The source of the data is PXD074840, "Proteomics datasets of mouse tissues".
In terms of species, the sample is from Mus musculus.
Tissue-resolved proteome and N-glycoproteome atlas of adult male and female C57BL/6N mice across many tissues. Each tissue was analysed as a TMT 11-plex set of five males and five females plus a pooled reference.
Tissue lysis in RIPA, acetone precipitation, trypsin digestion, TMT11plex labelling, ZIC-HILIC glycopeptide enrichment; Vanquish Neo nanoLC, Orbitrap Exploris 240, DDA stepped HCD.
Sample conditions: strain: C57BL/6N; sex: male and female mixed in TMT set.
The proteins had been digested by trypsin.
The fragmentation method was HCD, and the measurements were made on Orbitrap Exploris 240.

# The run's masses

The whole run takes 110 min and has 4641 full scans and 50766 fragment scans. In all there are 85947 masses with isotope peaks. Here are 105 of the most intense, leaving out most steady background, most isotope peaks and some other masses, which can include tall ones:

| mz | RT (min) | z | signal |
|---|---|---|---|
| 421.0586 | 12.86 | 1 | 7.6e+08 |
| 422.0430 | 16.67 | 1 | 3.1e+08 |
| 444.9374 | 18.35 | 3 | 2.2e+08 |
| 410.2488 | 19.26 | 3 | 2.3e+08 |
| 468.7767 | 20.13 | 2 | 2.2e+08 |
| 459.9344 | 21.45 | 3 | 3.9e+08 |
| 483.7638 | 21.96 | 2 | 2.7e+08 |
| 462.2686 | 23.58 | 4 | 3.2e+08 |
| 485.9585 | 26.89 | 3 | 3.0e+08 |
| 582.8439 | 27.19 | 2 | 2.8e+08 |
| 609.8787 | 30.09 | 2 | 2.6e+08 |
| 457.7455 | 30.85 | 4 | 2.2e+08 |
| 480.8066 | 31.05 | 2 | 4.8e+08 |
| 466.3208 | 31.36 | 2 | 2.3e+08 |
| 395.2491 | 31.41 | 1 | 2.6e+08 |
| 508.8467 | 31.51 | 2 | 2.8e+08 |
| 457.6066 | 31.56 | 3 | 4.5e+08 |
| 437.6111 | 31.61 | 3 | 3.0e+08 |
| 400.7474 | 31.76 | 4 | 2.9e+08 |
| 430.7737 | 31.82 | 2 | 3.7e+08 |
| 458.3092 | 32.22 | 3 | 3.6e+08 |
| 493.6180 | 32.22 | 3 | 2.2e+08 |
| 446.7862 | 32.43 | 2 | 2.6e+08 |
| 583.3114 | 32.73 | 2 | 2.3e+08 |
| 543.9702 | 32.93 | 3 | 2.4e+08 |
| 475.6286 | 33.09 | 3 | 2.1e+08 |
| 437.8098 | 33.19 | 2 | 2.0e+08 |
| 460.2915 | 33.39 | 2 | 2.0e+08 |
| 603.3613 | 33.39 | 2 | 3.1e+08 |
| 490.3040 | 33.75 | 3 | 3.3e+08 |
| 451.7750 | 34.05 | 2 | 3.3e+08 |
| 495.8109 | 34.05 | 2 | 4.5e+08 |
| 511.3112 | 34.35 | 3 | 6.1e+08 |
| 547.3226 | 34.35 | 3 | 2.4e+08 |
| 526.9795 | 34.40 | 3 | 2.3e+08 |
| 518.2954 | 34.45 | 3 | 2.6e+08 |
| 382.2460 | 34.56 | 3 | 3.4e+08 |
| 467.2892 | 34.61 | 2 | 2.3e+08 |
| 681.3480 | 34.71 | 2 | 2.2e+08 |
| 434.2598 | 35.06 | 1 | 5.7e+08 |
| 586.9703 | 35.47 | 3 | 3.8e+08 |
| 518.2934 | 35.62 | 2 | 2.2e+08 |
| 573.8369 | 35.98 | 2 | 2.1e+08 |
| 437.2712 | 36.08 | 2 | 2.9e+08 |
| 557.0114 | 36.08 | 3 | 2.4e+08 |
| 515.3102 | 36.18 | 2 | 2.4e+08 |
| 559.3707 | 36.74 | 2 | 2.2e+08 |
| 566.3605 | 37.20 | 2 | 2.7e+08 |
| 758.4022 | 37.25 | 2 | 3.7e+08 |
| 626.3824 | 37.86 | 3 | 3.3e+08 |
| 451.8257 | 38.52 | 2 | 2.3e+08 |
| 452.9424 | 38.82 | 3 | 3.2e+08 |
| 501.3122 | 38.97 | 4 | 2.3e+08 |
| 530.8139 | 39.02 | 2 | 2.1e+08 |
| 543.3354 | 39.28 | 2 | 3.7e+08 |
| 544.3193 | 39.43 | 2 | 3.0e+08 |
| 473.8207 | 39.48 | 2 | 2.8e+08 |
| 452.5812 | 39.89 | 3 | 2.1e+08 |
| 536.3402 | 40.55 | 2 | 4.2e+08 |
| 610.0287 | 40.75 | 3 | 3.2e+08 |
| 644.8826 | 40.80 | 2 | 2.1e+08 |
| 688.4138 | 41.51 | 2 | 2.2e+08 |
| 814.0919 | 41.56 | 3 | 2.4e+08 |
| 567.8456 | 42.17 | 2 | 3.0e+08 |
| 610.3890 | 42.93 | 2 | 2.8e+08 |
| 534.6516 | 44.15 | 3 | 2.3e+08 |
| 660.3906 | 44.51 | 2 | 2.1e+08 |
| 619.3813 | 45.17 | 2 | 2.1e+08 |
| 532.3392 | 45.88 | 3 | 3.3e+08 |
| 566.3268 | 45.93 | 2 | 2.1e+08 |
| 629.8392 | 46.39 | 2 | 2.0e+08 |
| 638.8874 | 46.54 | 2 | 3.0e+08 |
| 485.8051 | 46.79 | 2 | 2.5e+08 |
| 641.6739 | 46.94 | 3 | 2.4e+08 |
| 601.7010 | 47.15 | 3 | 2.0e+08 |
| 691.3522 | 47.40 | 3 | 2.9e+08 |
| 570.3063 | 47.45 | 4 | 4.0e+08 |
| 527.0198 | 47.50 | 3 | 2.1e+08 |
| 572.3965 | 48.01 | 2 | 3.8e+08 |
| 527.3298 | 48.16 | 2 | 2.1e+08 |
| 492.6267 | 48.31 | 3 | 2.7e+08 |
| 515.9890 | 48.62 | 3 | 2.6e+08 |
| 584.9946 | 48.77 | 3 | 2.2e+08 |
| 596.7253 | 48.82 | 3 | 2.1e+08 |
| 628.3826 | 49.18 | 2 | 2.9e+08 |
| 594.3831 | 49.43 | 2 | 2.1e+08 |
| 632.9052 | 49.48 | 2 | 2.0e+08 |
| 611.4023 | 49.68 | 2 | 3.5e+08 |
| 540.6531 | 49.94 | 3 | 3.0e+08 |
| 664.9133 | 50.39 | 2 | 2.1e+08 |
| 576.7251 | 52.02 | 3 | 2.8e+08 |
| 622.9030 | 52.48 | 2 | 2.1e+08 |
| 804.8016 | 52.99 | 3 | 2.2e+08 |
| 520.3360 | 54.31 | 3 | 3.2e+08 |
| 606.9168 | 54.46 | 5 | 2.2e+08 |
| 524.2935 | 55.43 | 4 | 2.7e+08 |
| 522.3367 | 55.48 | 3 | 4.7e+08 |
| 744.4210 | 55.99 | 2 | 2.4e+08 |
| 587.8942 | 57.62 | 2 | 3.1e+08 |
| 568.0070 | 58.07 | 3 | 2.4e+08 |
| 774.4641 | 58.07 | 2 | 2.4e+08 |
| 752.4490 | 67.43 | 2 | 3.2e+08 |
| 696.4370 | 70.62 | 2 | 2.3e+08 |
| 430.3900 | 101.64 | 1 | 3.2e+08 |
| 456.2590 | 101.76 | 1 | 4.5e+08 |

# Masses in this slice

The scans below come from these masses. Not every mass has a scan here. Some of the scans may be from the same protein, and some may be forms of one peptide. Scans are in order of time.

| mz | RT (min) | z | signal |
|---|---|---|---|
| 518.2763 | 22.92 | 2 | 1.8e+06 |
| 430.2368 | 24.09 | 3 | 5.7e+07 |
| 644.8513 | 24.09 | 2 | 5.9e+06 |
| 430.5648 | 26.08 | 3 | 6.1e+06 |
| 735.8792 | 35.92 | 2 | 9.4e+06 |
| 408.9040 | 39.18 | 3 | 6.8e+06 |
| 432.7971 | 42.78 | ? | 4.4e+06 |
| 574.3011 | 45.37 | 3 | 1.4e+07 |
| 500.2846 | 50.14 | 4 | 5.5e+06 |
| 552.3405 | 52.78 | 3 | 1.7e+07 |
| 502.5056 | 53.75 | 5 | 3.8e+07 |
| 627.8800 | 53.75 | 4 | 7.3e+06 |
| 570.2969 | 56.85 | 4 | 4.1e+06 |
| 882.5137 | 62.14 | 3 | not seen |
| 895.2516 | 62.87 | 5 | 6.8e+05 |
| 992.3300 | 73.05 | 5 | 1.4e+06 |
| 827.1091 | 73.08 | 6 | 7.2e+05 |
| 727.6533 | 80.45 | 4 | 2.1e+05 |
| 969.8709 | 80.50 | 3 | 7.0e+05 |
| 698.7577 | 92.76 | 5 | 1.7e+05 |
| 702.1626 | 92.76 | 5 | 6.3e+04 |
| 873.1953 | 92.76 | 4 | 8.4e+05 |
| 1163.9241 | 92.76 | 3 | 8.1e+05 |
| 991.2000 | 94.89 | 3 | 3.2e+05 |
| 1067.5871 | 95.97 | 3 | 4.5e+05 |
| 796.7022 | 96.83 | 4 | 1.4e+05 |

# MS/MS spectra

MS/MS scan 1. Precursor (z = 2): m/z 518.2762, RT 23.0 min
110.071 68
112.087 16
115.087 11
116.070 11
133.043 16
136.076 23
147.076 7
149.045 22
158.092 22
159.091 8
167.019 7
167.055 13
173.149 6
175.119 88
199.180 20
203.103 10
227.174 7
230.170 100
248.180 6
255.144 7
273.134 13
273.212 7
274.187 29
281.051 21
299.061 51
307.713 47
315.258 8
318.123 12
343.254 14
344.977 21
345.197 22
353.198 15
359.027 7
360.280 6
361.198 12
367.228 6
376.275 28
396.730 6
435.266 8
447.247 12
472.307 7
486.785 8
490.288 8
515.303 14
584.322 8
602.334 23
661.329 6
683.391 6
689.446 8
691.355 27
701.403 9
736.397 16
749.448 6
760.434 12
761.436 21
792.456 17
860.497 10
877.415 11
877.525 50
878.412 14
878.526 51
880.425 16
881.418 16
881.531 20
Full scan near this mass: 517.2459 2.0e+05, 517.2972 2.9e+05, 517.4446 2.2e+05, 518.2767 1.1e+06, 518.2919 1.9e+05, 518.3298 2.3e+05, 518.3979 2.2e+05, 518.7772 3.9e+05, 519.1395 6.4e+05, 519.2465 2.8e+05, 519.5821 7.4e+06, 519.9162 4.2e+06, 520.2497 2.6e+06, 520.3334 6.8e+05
Peptide call: [+229.1629]-DVASVC[+57.0215]R (probable, 95%)
Explained peaks: y1 175.119; y6 691.355; b1 345.197; b3 515.303; b4 602.334; b5 701.403; y1-NH3 158.092; y2-NH3 318.123; b4-H2O 584.322; b5-H2O 683.391; immonium R-NH3 112.087; immonium C(cam) 133.043; whole tag 230.170

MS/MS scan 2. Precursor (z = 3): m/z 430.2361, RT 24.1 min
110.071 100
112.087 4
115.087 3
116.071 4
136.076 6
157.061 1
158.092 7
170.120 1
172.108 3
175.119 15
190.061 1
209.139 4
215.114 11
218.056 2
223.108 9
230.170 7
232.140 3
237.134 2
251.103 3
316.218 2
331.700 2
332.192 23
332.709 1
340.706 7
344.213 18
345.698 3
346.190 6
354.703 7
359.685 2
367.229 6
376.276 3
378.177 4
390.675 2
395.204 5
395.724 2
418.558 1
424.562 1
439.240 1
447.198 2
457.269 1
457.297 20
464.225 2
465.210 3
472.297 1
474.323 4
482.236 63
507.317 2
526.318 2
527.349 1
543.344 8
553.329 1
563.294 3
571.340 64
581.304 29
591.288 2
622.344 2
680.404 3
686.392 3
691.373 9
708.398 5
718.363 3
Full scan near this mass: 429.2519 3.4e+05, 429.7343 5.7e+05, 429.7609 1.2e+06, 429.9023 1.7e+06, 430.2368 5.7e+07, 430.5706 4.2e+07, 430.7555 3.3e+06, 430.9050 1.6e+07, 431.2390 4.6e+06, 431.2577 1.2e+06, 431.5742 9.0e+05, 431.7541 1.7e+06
Peptide call: [+229.1629]-NLNHVSYGR (secure, 99%)
Explained peaks: y1 175.119; y2 232.140; y3 395.204; y4 482.236; y5 581.304; y6 718.363; y6 2+ 359.685; b1 344.213; b2 457.297; b3 571.340; b4 708.398; b4 2+ 354.703; y1-NH3 158.092; y2-NH3 215.114; y3-NH3 378.177; y4-H2O 464.225; y4-NH3 465.210; y5-H2O 563.294; b3-H2O 553.329; b4-NH3 691.373; b4-H2O 2+ 345.698; b4-NH3 2+ 346.190; b5-NH3 2+ 395.724; b6-NH3 2+ 439.240; a1 316.218; a3 543.344; a4 680.404; precursor-NH3 3+ 424.562; int. HV-CO 209.139; int. SY-CO 223.108; int. HV 237.134; int. SY 251.103; immonium H 110.071; immonium R-NH3 112.087; immonium Y 136.076; whole tag 230.170

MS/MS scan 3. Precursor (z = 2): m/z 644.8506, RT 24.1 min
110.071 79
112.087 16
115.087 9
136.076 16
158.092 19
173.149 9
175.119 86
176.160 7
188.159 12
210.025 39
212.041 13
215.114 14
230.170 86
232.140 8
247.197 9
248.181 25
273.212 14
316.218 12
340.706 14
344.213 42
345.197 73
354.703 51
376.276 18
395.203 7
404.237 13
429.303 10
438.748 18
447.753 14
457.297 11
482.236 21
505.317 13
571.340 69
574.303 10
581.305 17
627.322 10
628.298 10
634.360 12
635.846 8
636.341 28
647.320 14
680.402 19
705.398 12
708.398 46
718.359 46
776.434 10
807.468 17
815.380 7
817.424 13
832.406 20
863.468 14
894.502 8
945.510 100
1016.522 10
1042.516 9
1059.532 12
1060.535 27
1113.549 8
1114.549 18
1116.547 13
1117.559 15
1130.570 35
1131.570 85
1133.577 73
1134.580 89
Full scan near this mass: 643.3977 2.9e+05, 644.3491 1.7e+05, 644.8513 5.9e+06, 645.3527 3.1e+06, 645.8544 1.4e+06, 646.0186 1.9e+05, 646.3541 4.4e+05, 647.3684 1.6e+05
The same neutral mass as scan 2, in a different charge state and at about the same time. The peaks in common include that scan's b4, b4 2+, y1, y2, y3, y4, y5 and y6.
Peptide call: [+229.1629]-NLNHVSYGR (secure, 99%)
Explained peaks: y1 175.119; y2 232.140; y3 395.203; y4 482.236; y5 581.305; y6 718.359; y7 832.406; b1 344.213; b2 457.297; b3 571.340; b4 708.398; b4 2+ 354.703; b5 807.468; b5 2+ 404.237; b6 894.502; b6 2+ 447.753; y1-NH3 158.092; y2-NH3 215.114; y7-NH3 815.380; b6-H2O 2+ 438.748; a1 316.218; a2 429.303; a4 680.402; precursor-H2O 2+ 635.846; precursor-NH3 2+ 636.341; immonium H 110.071; immonium R-NH3 112.087; immonium Y 136.076; whole tag 230.170

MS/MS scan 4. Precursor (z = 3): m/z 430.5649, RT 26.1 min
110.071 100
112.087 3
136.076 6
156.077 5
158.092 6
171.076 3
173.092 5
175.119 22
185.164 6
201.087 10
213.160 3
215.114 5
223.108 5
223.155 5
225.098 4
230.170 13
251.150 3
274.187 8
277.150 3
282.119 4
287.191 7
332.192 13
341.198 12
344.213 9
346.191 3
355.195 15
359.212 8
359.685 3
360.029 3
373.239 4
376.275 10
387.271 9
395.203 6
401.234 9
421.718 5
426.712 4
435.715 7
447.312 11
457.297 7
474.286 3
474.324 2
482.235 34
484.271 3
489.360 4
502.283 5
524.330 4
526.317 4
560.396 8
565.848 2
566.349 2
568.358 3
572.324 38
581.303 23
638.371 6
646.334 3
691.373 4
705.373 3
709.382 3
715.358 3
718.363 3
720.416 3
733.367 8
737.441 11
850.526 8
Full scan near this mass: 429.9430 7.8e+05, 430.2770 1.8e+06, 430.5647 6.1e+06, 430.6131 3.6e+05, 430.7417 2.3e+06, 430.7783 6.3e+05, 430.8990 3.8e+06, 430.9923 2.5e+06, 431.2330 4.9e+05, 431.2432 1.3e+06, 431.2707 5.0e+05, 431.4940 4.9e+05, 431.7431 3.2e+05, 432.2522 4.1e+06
Against scan 3, the neutral mass is about 0.99 Da heavier. Recurring here: that scan's b1, b2, y1, y3, y4, y5 and y6. Shifted by that mass, divided by the ion's charge: scan 3's b3 to 572.324, b4 to 709.382, b4 2+ to 355.195.
Peptide call: [+229.1629]-NLN[+0.9840]HVSYGR (secure, 99%)
Explained peaks: y1 175.119; y3 395.203; y4 482.235; y5 581.303; y6 718.363; y6 2+ 359.685; b1 344.213; b2 457.297; b3 572.324; b4 709.382; b4 2+ 355.195; y1-NH3 158.092; y2-NH3 215.114; b4-H2O 691.373; b4-H2O 2+ 346.191; immonium H 110.071; immonium R-NH3 112.087; immonium Y 136.076; whole tag 230.170

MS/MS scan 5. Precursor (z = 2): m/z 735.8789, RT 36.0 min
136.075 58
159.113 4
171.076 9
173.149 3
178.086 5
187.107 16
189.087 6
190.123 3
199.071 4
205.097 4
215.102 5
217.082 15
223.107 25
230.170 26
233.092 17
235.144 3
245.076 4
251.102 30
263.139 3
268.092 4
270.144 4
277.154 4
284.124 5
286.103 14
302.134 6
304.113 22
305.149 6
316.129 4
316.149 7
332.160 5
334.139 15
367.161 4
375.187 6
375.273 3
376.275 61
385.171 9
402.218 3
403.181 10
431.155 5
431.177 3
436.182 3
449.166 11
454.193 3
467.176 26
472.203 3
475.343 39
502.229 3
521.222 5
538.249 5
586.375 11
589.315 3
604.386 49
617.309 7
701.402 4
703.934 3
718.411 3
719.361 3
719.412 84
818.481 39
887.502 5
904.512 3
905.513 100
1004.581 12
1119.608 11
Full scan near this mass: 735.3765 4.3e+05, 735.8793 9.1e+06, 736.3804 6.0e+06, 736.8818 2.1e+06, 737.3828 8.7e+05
Peptide call: YSTDVSVDEVK[+229.1629] (secure, 99%)
Explained peaks: y1 376.275; y2 475.343; y3 604.386; y4 719.412; y5 818.481; y6 905.513; y7 1004.581; y8 1119.608; b2 251.102; b4 467.176; y3-H2O 586.375; y4-H2O 701.402; y6-H2O 887.502; b2-H2O 233.092; b3-H2O 334.139; b4-H2O 449.166; a2 223.107; int. VS-CO 159.113; int. ST-H2O 171.076; int. VS 187.107; int. ST 189.087; int. TD-H2O 199.071; int. DV 215.102; int. TD 217.082; int. DE 245.076; int. DVS-H2O 284.124; int. STD-H2O 286.103; int. DVS 302.134; int. STD 304.113; int. TDV 316.149; int. STDV 403.181; int. SVDE 431.177; immonium Y 136.075; whole tag 230.170

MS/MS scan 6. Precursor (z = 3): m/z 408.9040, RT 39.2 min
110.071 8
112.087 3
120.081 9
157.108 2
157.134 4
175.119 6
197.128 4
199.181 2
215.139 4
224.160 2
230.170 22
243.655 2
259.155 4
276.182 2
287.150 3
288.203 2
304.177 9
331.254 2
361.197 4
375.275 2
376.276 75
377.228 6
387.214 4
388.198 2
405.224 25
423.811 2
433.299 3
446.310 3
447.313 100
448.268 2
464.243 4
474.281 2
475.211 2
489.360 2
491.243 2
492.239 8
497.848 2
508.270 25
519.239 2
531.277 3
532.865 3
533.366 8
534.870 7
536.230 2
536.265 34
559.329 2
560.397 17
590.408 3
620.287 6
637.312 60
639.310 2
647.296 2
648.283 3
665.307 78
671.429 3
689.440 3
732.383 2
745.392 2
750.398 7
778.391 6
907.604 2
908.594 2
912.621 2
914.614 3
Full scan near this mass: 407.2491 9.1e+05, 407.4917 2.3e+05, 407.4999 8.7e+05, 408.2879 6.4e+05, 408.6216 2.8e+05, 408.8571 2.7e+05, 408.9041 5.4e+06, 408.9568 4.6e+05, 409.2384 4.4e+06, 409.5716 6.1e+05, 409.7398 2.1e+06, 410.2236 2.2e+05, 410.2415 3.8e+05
Peptide call: RFTMELAK[+229.1629] (secure, 99%)
Explained peaks: y1 376.276; y2 447.313; y2 2+ 224.160; y3 560.397; y4 689.440; b2 304.177; b3 405.224; b4 536.265; b5 665.307; b6 778.391; y4-H2O 671.429; b2-NH3 287.150; b3-H2O 387.214; b3-NH3 388.198; b4-NH3 519.239; b5-H2O 647.296; b5-NH3 648.283; a2 276.182; a3 377.228; a4 508.270; a5 637.312; a6 750.398; immonium R-NH3 112.087; immonium F 120.081; whole tag 230.170

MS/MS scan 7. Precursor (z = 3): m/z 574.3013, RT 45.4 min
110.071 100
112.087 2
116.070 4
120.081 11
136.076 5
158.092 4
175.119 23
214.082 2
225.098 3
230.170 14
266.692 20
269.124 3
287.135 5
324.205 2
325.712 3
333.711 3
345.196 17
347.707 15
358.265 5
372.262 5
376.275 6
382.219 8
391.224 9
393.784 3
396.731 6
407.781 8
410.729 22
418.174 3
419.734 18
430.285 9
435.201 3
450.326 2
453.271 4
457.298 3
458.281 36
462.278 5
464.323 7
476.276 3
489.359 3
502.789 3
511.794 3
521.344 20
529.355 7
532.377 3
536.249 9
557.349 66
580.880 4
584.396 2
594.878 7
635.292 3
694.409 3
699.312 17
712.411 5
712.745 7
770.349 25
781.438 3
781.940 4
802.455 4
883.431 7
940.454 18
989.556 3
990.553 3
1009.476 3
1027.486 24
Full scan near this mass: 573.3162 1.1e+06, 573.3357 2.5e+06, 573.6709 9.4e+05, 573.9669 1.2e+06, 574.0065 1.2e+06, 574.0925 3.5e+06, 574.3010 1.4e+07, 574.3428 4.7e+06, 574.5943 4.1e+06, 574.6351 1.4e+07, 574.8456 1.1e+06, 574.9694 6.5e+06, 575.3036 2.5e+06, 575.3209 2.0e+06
Peptide call: [+229.1629]-DIVHSGLAYTMER (secure, 99%)
Explained peaks: y1 175.119; y3 435.201; y4 536.249; y5 699.312; y6 770.349; y7 883.431; y8 940.454; y9 1027.486; b1 345.196; b2 458.281; b3 557.349; b4 694.409; b4 2+ 347.707; b5 781.438; b5 2+ 391.224; b6 2+ 419.734; b7 2+ 476.276; b8 2+ 511.794; y1-NH3 158.092; y2-NH3 287.135; y3-NH3 418.174; y9-H2O 1009.476; b5-H2O 2+ 382.219; b6-H2O 2+ 410.729; b8-H2O 2+ 502.789; a2 430.285; a3 529.355; int. HS 225.098; immonium H 110.071; immonium R-NH3 112.087; immonium Y 136.076; whole tag 230.170

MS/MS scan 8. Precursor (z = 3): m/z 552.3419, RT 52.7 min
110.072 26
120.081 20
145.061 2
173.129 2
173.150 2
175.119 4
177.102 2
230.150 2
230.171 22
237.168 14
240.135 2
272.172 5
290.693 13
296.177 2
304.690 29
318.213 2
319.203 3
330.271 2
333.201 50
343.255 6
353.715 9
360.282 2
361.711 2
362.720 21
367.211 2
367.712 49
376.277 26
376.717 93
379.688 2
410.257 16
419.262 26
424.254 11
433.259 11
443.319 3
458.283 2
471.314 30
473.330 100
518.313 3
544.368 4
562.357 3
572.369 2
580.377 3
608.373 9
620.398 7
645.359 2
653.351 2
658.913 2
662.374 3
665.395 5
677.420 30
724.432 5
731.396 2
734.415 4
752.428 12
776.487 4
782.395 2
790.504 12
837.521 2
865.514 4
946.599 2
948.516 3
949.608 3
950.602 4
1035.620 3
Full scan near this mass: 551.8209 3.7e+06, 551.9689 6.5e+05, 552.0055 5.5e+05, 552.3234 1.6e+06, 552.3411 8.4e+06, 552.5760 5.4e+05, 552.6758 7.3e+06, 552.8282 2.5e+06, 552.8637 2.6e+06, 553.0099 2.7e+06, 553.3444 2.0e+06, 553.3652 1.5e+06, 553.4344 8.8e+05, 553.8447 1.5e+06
Peptide call: [+229.1629]-LQHGSILGFPK[+229.1629] (secure, 99%)
Explained peaks: y1 376.277; y2 473.330; y2 2+ 237.168; y3 620.398; y4 677.420; y5 790.504; b1 343.255; b2 471.314; b3 608.373; b3 2+ 304.690; b4 665.395; b4 2+ 333.201; b5 752.428; b5 2+ 376.717; b6 865.514; b6 2+ 433.259; b8 1035.620; b8 2+ 518.313; b3-NH3 2+ 296.177; b5-H2O 734.415; b5-H2O 2+ 367.712; b6-H2O 2+ 424.254; a2 443.319; a3 580.377; a5 724.432; a6 837.521; int. GS 145.061; immonium H 110.072; immonium F 120.081; whole tag 230.171

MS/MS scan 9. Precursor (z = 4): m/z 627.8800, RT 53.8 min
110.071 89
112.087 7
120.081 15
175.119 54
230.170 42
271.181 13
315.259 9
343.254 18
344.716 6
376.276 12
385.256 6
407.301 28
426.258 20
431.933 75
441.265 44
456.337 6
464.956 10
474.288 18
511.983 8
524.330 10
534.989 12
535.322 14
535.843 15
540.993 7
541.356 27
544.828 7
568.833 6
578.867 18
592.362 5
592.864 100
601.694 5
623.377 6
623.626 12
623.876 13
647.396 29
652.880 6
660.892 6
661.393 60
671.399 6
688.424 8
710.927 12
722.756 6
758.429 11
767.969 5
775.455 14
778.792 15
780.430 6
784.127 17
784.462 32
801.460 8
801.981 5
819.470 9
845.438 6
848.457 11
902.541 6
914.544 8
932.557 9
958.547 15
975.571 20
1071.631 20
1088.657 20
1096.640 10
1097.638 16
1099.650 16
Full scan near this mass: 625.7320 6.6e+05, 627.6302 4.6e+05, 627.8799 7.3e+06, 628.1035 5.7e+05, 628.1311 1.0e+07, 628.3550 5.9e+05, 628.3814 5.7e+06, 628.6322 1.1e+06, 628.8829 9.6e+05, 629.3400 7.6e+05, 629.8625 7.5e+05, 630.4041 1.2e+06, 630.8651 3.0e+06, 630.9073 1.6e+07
Peptide call: [+229.1629]-IIK[+229.1629]PC[+57.0215]NHVLSLSFPIRR (secure, 99%)
Explained peaks: y1 175.119; y4 541.356; y4 2+ 271.181; y5 688.424; y5 2+ 344.716; y6 775.455; y8 975.571; y9 1088.657; y9 2+ 544.828; y14 2+ 848.457; y16 3+ 722.756; b1 343.254; b2 456.337; b3 2+ 407.301; b5 2+ 535.843; b6 2+ 592.864; b7 2+ 661.393; b7 3+ 441.265; b8 2+ 710.927; b8 3+ 474.288; b9 3+ 511.983; b10 3+ 540.993; b16 3+ 778.792; y4-NH3 524.330; y5-NH3 671.399; y6-NH3 758.429; y8-NH3 958.547; y9-NH3 1071.631; b7-NH3 2+ 652.880; b10-H2O 2+ 801.981; a1 315.259; precursor-H2O 4+ 623.377; precursor-NH3 4+ 623.626; immonium H 110.071; immonium R-NH3 112.087; immonium F 120.081; whole tag 230.170; precursor-NH3 4+ isotope 623.876

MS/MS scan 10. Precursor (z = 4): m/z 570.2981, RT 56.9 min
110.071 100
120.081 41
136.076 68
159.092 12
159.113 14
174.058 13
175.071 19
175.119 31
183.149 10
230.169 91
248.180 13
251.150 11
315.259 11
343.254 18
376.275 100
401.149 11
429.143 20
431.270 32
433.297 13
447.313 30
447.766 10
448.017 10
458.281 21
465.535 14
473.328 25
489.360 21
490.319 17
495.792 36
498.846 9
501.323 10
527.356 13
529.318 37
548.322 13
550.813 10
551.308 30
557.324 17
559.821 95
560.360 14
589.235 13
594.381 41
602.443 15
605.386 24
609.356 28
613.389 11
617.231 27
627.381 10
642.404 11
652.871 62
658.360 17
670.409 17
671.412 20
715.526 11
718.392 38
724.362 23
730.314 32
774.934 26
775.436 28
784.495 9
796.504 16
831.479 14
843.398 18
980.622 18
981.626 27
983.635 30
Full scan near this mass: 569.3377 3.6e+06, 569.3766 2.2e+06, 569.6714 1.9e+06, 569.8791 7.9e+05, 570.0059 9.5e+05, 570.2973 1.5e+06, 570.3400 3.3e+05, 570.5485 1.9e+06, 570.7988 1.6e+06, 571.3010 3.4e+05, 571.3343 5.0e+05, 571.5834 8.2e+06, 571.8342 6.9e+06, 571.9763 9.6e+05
Peptide call: DSNYHLLMSVQESLERK[+229.1629] (secure, 99%)
Explained peaks: y1 376.275; y5 2+ 431.270; y6 2+ 495.792; y7 2+ 559.821; y8 2+ 609.356; y9 2+ 652.871; y10 2+ 718.392; y11 2+ 774.934; y12 2+ 831.479; b5 617.231; b6 730.314; b7 843.398; y7-H2O 2+ 550.813; y7-NH3 2+ 551.308; a2 175.071; a5 589.235; int. HL 251.150; immonium H 110.071; immonium Y 136.076; whole tag 230.169; y11 2+ isotope 775.436

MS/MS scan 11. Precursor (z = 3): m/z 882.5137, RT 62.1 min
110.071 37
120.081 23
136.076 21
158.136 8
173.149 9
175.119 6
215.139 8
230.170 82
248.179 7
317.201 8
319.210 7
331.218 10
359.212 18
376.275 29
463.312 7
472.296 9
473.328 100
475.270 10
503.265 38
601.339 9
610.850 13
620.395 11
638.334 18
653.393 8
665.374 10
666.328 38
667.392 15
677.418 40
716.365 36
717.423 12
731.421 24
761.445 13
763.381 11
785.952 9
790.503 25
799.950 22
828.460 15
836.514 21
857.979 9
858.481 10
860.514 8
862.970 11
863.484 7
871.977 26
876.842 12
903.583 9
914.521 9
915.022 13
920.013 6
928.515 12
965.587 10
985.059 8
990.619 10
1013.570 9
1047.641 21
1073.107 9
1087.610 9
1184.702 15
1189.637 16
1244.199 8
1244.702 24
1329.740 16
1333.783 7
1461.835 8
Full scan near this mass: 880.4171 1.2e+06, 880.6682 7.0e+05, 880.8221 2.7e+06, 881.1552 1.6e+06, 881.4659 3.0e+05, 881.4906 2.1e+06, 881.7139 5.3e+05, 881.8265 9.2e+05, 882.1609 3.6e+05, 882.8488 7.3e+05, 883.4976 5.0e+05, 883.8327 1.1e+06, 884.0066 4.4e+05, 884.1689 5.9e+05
Compared with scan 8, this peptide measures about 990.52 Da heavier. Recurring here: that scan's y1, y2, y3, y4 and y5. Shifted by that mass, divided by the ion's charge: scan 8's b1 to 1333.783 (b7 here), b2 to 1461.835 (b8 here), b3 2+ to 799.950 (b9 2+ here), b4 2+ to 828.460 (b10 2+ here), b5 2+ to 871.977 (b11 2+ here).
Peptide call: [+229.1629]-ELEDFK[+229.1629]LQHGSILGFPK[+229.1629] (secure, 99%)
Explained peaks: y1 376.275; y2 473.328; y3 620.395; y4 677.418; y5 790.503; y6 903.583; y7 990.619; y8 1047.641; y9 1184.702; y13 2+ 965.587; b1 359.212; b2 472.296; b3 601.339; b4 716.365; b6 2+ 610.850; b7 1333.783; b7 2+ 667.392; b8 1461.835; b8 2+ 731.421; b9 2+ 799.950; b10 2+ 828.460; b11 2+ 871.977; b12 2+ 928.515; b13 2+ 985.059; b14 2+ 1013.570; b11-H2O 2+ 862.970; b12-NH3 2+ 920.013; a1 331.218; precursor-NH3 3+ 876.842; immonium H 110.071; immonium F 120.081; whole tag 230.170

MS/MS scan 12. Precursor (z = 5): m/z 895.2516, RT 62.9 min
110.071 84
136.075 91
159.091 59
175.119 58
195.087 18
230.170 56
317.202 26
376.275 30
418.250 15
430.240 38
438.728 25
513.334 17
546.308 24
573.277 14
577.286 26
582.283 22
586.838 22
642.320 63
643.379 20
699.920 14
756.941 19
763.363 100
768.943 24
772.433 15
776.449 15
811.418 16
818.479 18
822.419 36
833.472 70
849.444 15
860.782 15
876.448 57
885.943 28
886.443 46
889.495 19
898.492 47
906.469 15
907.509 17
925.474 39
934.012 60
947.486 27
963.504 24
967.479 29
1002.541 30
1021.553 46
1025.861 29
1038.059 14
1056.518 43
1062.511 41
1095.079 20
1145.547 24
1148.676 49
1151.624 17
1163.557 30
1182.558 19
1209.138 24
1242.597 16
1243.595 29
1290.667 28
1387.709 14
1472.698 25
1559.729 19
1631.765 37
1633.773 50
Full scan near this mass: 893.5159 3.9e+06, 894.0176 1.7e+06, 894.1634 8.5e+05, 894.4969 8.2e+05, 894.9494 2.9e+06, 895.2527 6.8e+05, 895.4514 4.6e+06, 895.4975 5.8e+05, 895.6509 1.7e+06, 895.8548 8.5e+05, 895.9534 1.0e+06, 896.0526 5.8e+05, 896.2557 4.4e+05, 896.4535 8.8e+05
Peptide call: [+229.1629]-EMSWIADTYASTIGHYDINAHAC[+57.0215]VTGK[+229.1629]PISQGGIHGR (secure, 99%)
Explained peaks: y1 175.119; y8 811.418; y10 1021.553; y13 2+ 768.943; y14 2+ 818.479; y15 2+ 898.492; y16 2+ 934.012; y17 2+ 1002.541; y18 2+ 1038.059; y19 2+ 1095.079; y20 2+ 1151.624; y21 2+ 1209.138; y22 2+ 1290.667; y22 3+ 860.782; y23 3+ 906.469; y24 2+ 1387.709; y24 3+ 925.474; y27 3+ 1025.861; b3 577.286; b4 763.363; b5 876.448; b6 947.486; b7 1062.511; b8 1163.557; y15-H2O 2+ 889.495; b8-H2O 1145.547; int. GH 195.087; immonium H 110.071; immonium Y 136.075; immonium W 159.091; whole tag 230.170

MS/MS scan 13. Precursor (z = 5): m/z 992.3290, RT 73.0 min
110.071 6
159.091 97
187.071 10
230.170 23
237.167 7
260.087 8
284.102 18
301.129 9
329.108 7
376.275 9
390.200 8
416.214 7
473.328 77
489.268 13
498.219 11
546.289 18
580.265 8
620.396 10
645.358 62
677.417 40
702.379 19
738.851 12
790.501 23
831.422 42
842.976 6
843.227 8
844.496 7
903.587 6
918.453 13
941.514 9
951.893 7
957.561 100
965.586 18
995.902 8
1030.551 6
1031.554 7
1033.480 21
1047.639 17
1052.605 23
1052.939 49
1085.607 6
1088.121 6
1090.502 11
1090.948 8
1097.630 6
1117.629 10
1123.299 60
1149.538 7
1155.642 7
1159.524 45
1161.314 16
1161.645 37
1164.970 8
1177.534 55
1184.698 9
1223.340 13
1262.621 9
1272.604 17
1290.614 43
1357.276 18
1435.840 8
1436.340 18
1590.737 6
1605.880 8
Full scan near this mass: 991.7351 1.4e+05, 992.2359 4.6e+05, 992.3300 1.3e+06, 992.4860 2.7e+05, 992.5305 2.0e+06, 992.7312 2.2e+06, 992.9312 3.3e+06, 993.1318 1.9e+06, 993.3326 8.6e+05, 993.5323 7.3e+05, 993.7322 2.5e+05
Relative to scan 11, this peptide measures about 2312.09 Da heavier. Recurring here: scan 11's y2, y3, y4, y5, y6, y8, y9 and y13 2+.
Peptide call: [+229.1629]-C[+57.0215]VGVGESDGSIWNPDGIDPK[+229.1629]ELEDFK[+229.1629]LQHGSILGFPK[+229.1629] (secure, 99%)
Explained peaks: y1 376.275; y2 473.328; y2 2+ 237.167; y3 620.396; y4 677.417; y5 790.501; y6 903.587; y8 1047.639; y9 1184.698; y13 2+ 965.586; y19 2+ 1435.840; y19 3+ 957.561; y20 3+ 995.902; y22 3+ 1052.605; y23 3+ 1090.948; y24 3+ 1123.299; y25 3+ 1161.314; y26 3+ 1223.340; b1 390.200; b2 489.268; b3 546.289; b4 645.358; b5 702.379; b6 831.422; b7 918.453; b8 1033.480; b9 1090.502; b10 1177.534; b11 1290.614; b13 1590.737; b10-H2O 1159.524; b11-H2O 1272.604; b20-H2O 2+ 1262.621; a10 1149.538; int. GE 187.071; int. SDG 260.087; int. WN 301.129; int. PDGID 498.219; int. PK[+229.1629]ELED 941.514; immonium H 110.071; immonium W 159.091; whole tag 230.170; y22 3+ isotope 1052.939; y25 3+ isotope 1161.645; y19 2+ isotope 1436.340

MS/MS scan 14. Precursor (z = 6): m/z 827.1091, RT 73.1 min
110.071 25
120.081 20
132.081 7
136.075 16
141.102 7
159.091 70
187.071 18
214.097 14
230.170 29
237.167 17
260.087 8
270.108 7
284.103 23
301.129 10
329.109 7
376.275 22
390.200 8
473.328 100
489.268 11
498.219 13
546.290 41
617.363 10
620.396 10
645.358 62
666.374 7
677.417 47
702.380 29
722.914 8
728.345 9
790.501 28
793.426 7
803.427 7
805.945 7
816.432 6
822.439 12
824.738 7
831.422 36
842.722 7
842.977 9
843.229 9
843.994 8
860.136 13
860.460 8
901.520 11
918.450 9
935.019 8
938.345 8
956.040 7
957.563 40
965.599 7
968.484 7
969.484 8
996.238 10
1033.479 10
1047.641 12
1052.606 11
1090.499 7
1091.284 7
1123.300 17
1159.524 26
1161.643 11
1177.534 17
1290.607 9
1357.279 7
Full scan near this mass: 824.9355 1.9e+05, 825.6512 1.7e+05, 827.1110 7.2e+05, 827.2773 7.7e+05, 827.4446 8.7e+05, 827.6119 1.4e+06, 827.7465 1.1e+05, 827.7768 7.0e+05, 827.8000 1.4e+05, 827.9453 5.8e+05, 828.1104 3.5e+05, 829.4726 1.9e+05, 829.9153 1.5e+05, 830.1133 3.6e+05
The same neutral mass as scan 13, at another charge and at about the same time. Recurring here: that scan's y2 2+, y3, y4, y5, y8, y19 3+, y22 3+ and y24 3+.
Peptide call: [+229.1629]-C[+57.0215]VGVGESDGSIWNPDGIDPK[+229.1629]ELEDFK[+229.1629]LQHGSILGFPK[+229.1629] (secure, 99%)
Explained peaks: y1 376.275; y2 473.328; y2 2+ 237.167; y3 620.396; y4 677.417; y5 790.501; y8 1047.641; y19 3+ 957.563; y22 3+ 1052.606; y24 3+ 1123.300; b1 390.200; b2 489.268; b3 546.290; b4 645.358; b5 702.380; b6 831.422; b7 918.450; b8 1033.479; b9 1090.499; b10 1177.534; b11 1290.607; b10-H2O 1159.524; a4 617.363; a6 803.427; int. GE 187.071; int. SDG 260.087; int. PDG 270.108; int. WN 301.129; int. PDGID 498.219; immonium H 110.071; immonium F 120.081; immonium W 159.091; whole tag 230.170

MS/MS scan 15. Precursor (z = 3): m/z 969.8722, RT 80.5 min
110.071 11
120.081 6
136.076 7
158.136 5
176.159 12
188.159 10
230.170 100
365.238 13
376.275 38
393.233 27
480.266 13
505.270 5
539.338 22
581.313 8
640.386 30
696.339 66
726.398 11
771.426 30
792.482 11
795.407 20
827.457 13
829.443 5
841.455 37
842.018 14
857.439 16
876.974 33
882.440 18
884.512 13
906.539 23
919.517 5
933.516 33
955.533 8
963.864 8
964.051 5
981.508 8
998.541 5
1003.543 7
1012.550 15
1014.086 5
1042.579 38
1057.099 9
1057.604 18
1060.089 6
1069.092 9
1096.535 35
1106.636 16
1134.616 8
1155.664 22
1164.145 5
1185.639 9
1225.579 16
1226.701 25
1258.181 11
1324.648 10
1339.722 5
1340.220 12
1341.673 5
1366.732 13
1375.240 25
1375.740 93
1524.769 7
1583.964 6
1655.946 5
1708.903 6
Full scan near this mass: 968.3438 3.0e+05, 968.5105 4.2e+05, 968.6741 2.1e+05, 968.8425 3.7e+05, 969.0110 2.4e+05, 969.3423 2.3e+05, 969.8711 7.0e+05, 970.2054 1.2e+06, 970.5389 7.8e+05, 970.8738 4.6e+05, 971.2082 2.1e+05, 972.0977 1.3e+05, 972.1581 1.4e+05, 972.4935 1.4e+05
Peptide call: [+229.1629]-YSTDVSVDEVK[+229.1629]ALASLMTYK[+229.1629] (secure, 99%)
Explained peaks: y1 376.275; y2 539.338; y3 640.386; y4 771.426; y5 884.512; y7 1042.579; y8 1155.664; y9 1226.701; y10 1583.964; y10 2+ 792.482; y11 2+ 842.018; y12 2+ 906.539; y13 2+ 964.051; y15 2+ 1057.099; y16 2+ 1106.636; y17 2+ 1164.145; y19 2+ 1258.181; b1 393.233; b2 480.266; b3 581.313; b4 696.339; b5 795.407; b6 882.440; b7 981.508; b8 1096.535; b9 1225.579; b10 1324.648; b11 2+ 841.455; b12 2+ 876.974; b13 2+ 933.516; b15 2+ 1012.550; b16 2+ 1069.092; b17 2+ 1134.616; y13-NH3 2+ 955.533; b15-H2O 2+ 1003.543; b16-H2O 2+ 1060.089; a1 365.238; precursor-H2O 3+ 963.864; immonium Y 136.076; whole tag 230.170; y15 2+ isotope 1057.604

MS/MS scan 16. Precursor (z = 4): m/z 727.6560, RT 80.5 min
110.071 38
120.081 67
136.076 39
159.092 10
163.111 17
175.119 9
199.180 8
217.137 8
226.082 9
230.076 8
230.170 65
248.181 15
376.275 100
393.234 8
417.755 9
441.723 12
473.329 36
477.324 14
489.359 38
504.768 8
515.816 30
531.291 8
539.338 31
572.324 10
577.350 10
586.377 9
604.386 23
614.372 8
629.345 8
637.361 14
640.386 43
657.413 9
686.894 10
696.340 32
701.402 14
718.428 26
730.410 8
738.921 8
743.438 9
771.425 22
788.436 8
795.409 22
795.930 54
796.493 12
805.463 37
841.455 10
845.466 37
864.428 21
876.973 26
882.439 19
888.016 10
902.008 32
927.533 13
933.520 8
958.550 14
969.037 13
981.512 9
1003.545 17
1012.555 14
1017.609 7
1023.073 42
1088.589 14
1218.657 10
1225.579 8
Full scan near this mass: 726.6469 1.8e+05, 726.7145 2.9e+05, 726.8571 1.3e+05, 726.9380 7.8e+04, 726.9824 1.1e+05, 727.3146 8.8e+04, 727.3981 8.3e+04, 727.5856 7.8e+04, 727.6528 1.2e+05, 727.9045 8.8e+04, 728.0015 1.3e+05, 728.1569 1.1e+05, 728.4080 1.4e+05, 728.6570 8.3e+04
Same neutral mass as scan 15, in a different charge state and at about the same time. The peaks in common include scan 15's b11 2+, b12 2+, b13 2+, b15 2+, y1, y2, y3 and y4.
Peptide call: [+229.1629]-YSTDVSVDEVK[+229.1629]ALASLMTYK[+229.1629] (secure, 99%)
Explained peaks: y1 376.275; y2 539.338; y3 640.386; y4 771.425; b1 393.234; b4 696.340; b5 795.409; b6 882.439; b7 981.512; b9 1225.579; b11 2+ 841.455; b12 2+ 876.973; b13 2+ 933.520; b14 2+ 969.037; b15 2+ 1012.555; b6-H2O 864.428; b15-H2O 2+ 1003.545; int. EVK[+229.1629] 586.377; int. EVK[+229.1629]A 657.413; int. DEVK[+229.1629] 701.402; immonium Y 136.076; whole tag 230.170

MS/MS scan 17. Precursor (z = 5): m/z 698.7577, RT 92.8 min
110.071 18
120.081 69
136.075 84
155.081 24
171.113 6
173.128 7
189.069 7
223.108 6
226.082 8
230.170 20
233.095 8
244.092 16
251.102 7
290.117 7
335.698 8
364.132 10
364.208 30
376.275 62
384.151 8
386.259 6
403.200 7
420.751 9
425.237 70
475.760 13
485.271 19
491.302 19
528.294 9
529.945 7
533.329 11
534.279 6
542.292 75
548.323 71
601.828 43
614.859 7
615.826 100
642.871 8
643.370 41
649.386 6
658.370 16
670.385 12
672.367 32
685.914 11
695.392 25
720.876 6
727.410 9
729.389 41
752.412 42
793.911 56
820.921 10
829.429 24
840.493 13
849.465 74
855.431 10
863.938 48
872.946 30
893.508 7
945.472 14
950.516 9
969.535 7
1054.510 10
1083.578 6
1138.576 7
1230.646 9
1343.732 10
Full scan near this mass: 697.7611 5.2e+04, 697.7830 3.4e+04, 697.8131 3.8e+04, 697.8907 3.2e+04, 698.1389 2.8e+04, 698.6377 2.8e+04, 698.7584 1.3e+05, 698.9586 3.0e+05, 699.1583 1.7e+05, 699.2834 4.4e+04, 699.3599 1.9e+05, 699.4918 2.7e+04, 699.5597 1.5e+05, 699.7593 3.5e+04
Peptide call: [+229.1629]-GVFHGIENFINEASYMSILGMTPGFGDK[+229.1629] (secure, 99%)
Explained peaks: y1 376.275; y2 491.302; y3 548.323; y4 695.392; y5 752.412; y6 849.465; y6 2+ 425.237; y7 950.516; y7 2+ 475.760; y9 1138.576; b2 386.259; b3 533.329; b4 670.385; b4 2+ 335.698; b5 727.410; b5 2+ 364.208; b6 840.493; b6 2+ 420.751; b7 969.535; b7 2+ 485.271; b8 1083.578; b8 2+ 542.292; b9 1230.646; b9 2+ 615.826; b10 1343.732; b10 2+ 672.367; b11 2+ 729.389; b12 2+ 793.911; b13 2+ 829.429; b14 2+ 872.946; b11-NH3 2+ 720.876; b13-NH3 2+ 820.921; b14-H2O 2+ 863.938; b15-H2O 2+ 945.472; b17-H2O 2+ 1054.510; int. PG 155.081; int. GI 171.113; int. GM 189.069; int. SY-CO 223.108; int. EN-H2O 226.082; int. MT 233.095; int. EN 244.092; int. SY 251.102; int. GMT 290.117; int. LGMT 403.200; immonium H 110.071; immonium F 120.081; immonium Y 136.075; whole tag 230.170

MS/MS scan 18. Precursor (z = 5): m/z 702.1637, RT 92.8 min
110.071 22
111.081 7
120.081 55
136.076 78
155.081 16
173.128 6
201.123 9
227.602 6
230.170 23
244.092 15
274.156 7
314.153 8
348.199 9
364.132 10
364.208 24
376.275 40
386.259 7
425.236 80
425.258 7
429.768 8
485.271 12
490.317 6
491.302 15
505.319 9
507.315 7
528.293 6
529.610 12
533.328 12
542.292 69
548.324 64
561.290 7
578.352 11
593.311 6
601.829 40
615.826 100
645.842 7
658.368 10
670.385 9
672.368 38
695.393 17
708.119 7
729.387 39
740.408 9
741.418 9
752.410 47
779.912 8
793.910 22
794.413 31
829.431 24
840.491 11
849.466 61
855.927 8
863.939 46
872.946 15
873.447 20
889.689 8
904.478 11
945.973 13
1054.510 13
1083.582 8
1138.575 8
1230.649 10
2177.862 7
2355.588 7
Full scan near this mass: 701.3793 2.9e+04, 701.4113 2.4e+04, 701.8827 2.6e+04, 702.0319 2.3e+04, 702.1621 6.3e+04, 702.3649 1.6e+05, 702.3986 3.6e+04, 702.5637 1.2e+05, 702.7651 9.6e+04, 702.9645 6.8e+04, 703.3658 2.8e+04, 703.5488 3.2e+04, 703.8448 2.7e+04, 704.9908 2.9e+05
Peptide call: [+229.1629]-GVFHGIENFINEASYM[+15.9949]SILGMTPGFGDK[+229.1629] at M+1 (favoured, 80%); or [+229.1629]-GVFHGIENFINEASYMSILGM[+15.9949]TPGFGDK[+229.1629] at M+1 (outside chance, 10%)
The fragments leave the site open.
Explained peaks, assuming the first: y1 376.275; y2 491.302; y3 548.324; y4 695.393; y4 2+ 348.199; y5 752.410; y6 849.466; y6 2+ 425.236; y9 1138.575; b2 386.259; b3 533.328; b4 670.385; b5 2+ 364.208; b6 840.491; b7 2+ 485.271; b8 1083.582; b8 2+ 542.292; b9 1230.649; b9 2+ 615.826; b10 2+ 672.368; b11 2+ 729.387; b12 2+ 793.910; b13 2+ 829.431; b14 2+ 872.946; b14-H2O 2+ 863.939; b15-NH3 2+ 945.973; int. PG 155.081; int. SI-CO 173.128; int. SI 201.123; int. EN 244.092; immonium H 110.071; immonium F 120.081; immonium Y 136.076; whole tag 230.170; b12 2+ isotope 794.413; b14 2+ isotope 873.447

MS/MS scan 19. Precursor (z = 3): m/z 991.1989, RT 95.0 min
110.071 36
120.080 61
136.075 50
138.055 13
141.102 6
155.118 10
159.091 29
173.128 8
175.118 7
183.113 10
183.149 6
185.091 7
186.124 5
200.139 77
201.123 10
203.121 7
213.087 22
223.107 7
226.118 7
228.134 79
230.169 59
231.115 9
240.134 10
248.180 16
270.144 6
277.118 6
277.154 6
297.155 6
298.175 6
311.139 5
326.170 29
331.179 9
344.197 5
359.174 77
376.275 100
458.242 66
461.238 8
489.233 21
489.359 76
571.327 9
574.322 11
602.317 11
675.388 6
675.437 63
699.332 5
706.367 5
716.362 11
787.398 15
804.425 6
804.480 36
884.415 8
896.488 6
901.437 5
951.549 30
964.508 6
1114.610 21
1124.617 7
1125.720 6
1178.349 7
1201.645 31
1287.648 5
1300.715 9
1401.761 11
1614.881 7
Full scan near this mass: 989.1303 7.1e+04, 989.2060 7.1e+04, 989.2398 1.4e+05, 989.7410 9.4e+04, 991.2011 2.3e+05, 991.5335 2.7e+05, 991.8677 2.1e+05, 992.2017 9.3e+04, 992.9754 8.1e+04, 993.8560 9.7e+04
Peptide call: NIMVIPDLYLNAGGVTVSYFEWLK[+229.1629] (secure, 99%)
Explained peaks: y1 376.275; y2 489.359; y3 675.437; y4 804.480; y5 951.549; y6 1114.610; y7 1201.645; y8 1300.715; y9 1401.761; y12 1614.881; b2 228.134; b3 359.174; b4 458.242; b5 571.327; b8 896.488; a2 200.139; a3 331.179; int. VT-CO 173.128; int. VT-H2O 183.113; int. PD-CO 185.091; int. VT 201.123; int. MV-CO 203.121; int. PD 213.087; int. MV 231.115; int. FE 277.118; int. LY 277.154; int. YF 311.139; int. IPD 326.170; int. IMV 344.197; int. PDLY 489.233; int. PDLYL 602.317; int. PDLYLN 716.362; immonium F 120.080; immonium Y 136.075; immonium W 159.091; whole tag 230.169

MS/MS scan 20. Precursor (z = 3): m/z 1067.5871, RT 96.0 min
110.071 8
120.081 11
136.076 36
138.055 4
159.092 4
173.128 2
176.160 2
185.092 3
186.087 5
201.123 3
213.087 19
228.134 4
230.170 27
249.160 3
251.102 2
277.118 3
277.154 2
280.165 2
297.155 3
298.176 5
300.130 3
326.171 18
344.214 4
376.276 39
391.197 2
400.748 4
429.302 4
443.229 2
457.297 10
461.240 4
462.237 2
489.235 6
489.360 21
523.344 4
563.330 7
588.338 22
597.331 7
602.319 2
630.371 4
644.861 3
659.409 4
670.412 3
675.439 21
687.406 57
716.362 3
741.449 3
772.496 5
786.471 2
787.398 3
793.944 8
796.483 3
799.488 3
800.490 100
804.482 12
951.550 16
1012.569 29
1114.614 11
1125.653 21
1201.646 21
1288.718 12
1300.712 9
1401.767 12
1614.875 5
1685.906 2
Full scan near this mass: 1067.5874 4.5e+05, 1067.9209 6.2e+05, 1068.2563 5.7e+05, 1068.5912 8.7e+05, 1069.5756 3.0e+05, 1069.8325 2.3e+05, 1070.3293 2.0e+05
Relative to scan 19, this peptide measures about 229.16 Da heavier. Recurring here: that scan's y3, y4, y5, y6, y7, y8, y9 and y12. Shifted by that mass: scan 19's b2 to 457.297, b3 to 588.338, b4 to 687.406, b5 to 800.490, b8 to 1125.653.
Peptide call: [+229.1629]-NIMVIPDLYLNAGGVTVSYFEWLK[+229.1629] (secure, 99%)
Explained peaks: y1 376.276; y2 489.360; y3 675.439; y4 804.482; y5 951.550; y6 1114.614; y7 1201.646; y8 1300.712; y9 1401.767; y12 1614.875; y13 1685.906; b1 344.214; b2 457.297; b3 588.338; b4 687.406; b5 800.490; b7 1012.569; b8 1125.653; b9 1288.718; y4-H2O 786.471; a2 429.302; a4 659.409; a5 772.496; int. VT-CO 173.128; int. PD-CO 185.092; int. NA 186.087; int. VT 201.123; int. PD 213.087; int. LN 228.134; int. LY-CO 249.160; int. SY 251.102; int. FE 277.118; int. LY 277.154; int. NAGG 300.130; int. IPD 326.171; int. YLN 391.197; int. YLNA 462.237; int. PDLY 489.235; int. PDLYL 602.319; int. PDLYLN 716.362; immonium F 120.081; immonium Y 136.076; immonium W 159.092; whole tag 230.170

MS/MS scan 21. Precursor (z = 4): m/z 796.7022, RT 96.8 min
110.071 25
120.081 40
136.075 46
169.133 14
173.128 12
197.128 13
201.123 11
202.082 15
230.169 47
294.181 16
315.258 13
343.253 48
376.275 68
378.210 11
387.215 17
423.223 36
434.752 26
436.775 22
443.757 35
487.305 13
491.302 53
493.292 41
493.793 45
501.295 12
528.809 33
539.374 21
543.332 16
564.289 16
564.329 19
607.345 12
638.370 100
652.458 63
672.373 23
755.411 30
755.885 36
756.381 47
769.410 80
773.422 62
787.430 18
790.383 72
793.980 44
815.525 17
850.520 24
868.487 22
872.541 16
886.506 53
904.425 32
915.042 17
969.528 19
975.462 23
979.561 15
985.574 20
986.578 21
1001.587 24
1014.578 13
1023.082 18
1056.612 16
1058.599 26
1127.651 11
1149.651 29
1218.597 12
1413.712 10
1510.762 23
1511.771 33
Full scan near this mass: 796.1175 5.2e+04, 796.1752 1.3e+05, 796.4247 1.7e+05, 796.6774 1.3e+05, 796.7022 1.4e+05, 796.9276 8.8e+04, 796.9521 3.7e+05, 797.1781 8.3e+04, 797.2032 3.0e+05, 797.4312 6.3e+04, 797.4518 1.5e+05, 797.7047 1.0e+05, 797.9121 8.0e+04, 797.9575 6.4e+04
Peptide call: [+229.1629]-IPVLYGEVEK[+229.1629]LEESAVTVMFDK[+229.1629] (secure, 99%)
Explained peaks: y1 376.275; y2 491.302; y3 638.370; y4 769.410; y5 868.487; y6 969.528; b1 343.253; b3 539.374; b4 652.458; b5 815.525; b6 872.541; b7 1001.587; b10 2+ 793.980; b11 2+ 850.520; b12 2+ 915.042; b13 2+ 979.561; b14 2+ 1023.082; b15 2+ 1058.599; b17-H2O 2+ 1149.651; a1 315.258; int. PV-CO 169.133; int. VT-CO 173.128; int. PV 197.128; int. VT 201.123; int. EK[+229.1629] 487.305; immonium F 120.081; immonium Y 136.075; whole tag 230.169

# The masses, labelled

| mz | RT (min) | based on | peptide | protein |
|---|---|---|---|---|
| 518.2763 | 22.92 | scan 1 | [+229.1629]-DVASVC[+57.0215]R | Mat2b |
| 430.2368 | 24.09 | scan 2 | [+229.1629]-NLNHVSYGR | Glud1 |
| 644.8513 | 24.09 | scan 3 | [+229.1629]-NLNHVSYGR | Glud1 |
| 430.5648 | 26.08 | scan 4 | [+229.1629]-NLN[+0.9840]HVSYGR | Glud1 |
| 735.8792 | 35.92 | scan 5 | YSTDVSVDEVK[+229.1629] | Glud1 |
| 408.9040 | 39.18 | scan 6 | RFTMELAK[+229.1629] | Glud1 |
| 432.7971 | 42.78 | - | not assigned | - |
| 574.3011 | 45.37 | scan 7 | [+229.1629]-DIVHSGLAYTMER | Glud1 |
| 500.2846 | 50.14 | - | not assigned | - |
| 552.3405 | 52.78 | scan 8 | [+229.1629]-LQHGSILGFPK[+229.1629] | Glud1 |
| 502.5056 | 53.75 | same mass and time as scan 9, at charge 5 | [+229.1629]-IIK[+229.1629]PC[+57.0215]NHVLSLSFPIRR | Glud1 |
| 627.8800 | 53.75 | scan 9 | [+229.1629]-IIK[+229.1629]PC[+57.0215]NHVLSLSFPIRR | Glud1 |
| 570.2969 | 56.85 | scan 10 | DSNYHLLMSVQESLERK[+229.1629] | Glud1 |
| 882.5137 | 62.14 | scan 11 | [+229.1629]-ELEDFK[+229.1629]LQHGSILGFPK[+229.1629] | Glud1 |
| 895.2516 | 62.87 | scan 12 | [+229.1629]-EMSWIADTYASTIGHYDINAHAC[+57.0215]VTGK[+229.1629]PISQGGIHGR | Glud1 |
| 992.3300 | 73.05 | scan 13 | [+229.1629]-C[+57.0215]VGVGESDGSIWNPDGIDPK[+229.1629]ELEDFK[+229.1629]LQHGSILGFPK[+229.1629] | Glud1 |
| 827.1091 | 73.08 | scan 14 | [+229.1629]-C[+57.0215]VGVGESDGSIWNPDGIDPK[+229.1629]ELEDFK[+229.1629]LQHGSILGFPK[+229.1629] | Glud1 |
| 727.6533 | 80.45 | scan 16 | [+229.1629]-YSTDVSVDEVK[+229.1629]ALASLMTYK[+229.1629] | Glud1 |
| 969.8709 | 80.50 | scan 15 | [+229.1629]-YSTDVSVDEVK[+229.1629]ALASLMTYK[+229.1629] | Glud1 |
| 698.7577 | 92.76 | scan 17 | [+229.1629]-GVFHGIENFINEASYMSILGMTPGFGDK[+229.1629] | Glud1 |
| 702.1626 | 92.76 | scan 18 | [+229.1629]-GVFHGIENFINEASYM[+15.9949]SILGMTPGFGDK[+229.1629] at M+1 (site uncertain) | Glud1 |
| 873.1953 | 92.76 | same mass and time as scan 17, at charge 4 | [+229.1629]-GVFHGIENFINEASYMSILGMTPGFGDK[+229.1629] | Glud1 |
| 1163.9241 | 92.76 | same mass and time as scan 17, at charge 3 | [+229.1629]-GVFHGIENFINEASYMSILGMTPGFGDK[+229.1629] | Glud1 |
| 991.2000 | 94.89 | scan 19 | NIMVIPDLYLNAGGVTVSYFEWLK[+229.1629] | Glud1 |
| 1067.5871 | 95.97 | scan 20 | [+229.1629]-NIMVIPDLYLNAGGVTVSYFEWLK[+229.1629] | Glud1 |
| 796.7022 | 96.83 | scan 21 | [+229.1629]-IPVLYGEVEK[+229.1629]LEESAVTVMFDK[+229.1629] | Mat2b |

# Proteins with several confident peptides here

- Scans 1 and 21: 2 peptides of Methionine adenosyltransferase 2 subunit beta (Mat2b, Q99LB6). These scans cover residues 182-203 and 226-232 of its 334 residues.
- Scans 2, 3, 4, 5, 6, 7, 8, 9, 10, 11, 12, 13, 14, 15, 16, 17, 18, 19 and 20: 13 peptides of Glutamate dehydrogenase 1, mitochondrial (Glud1, P26443). These scans cover residues 108-124, 152-171, 204-211, 232-268, 275-302, 327-363, 421-453, 461-477 and 504-516 of its 558 residues.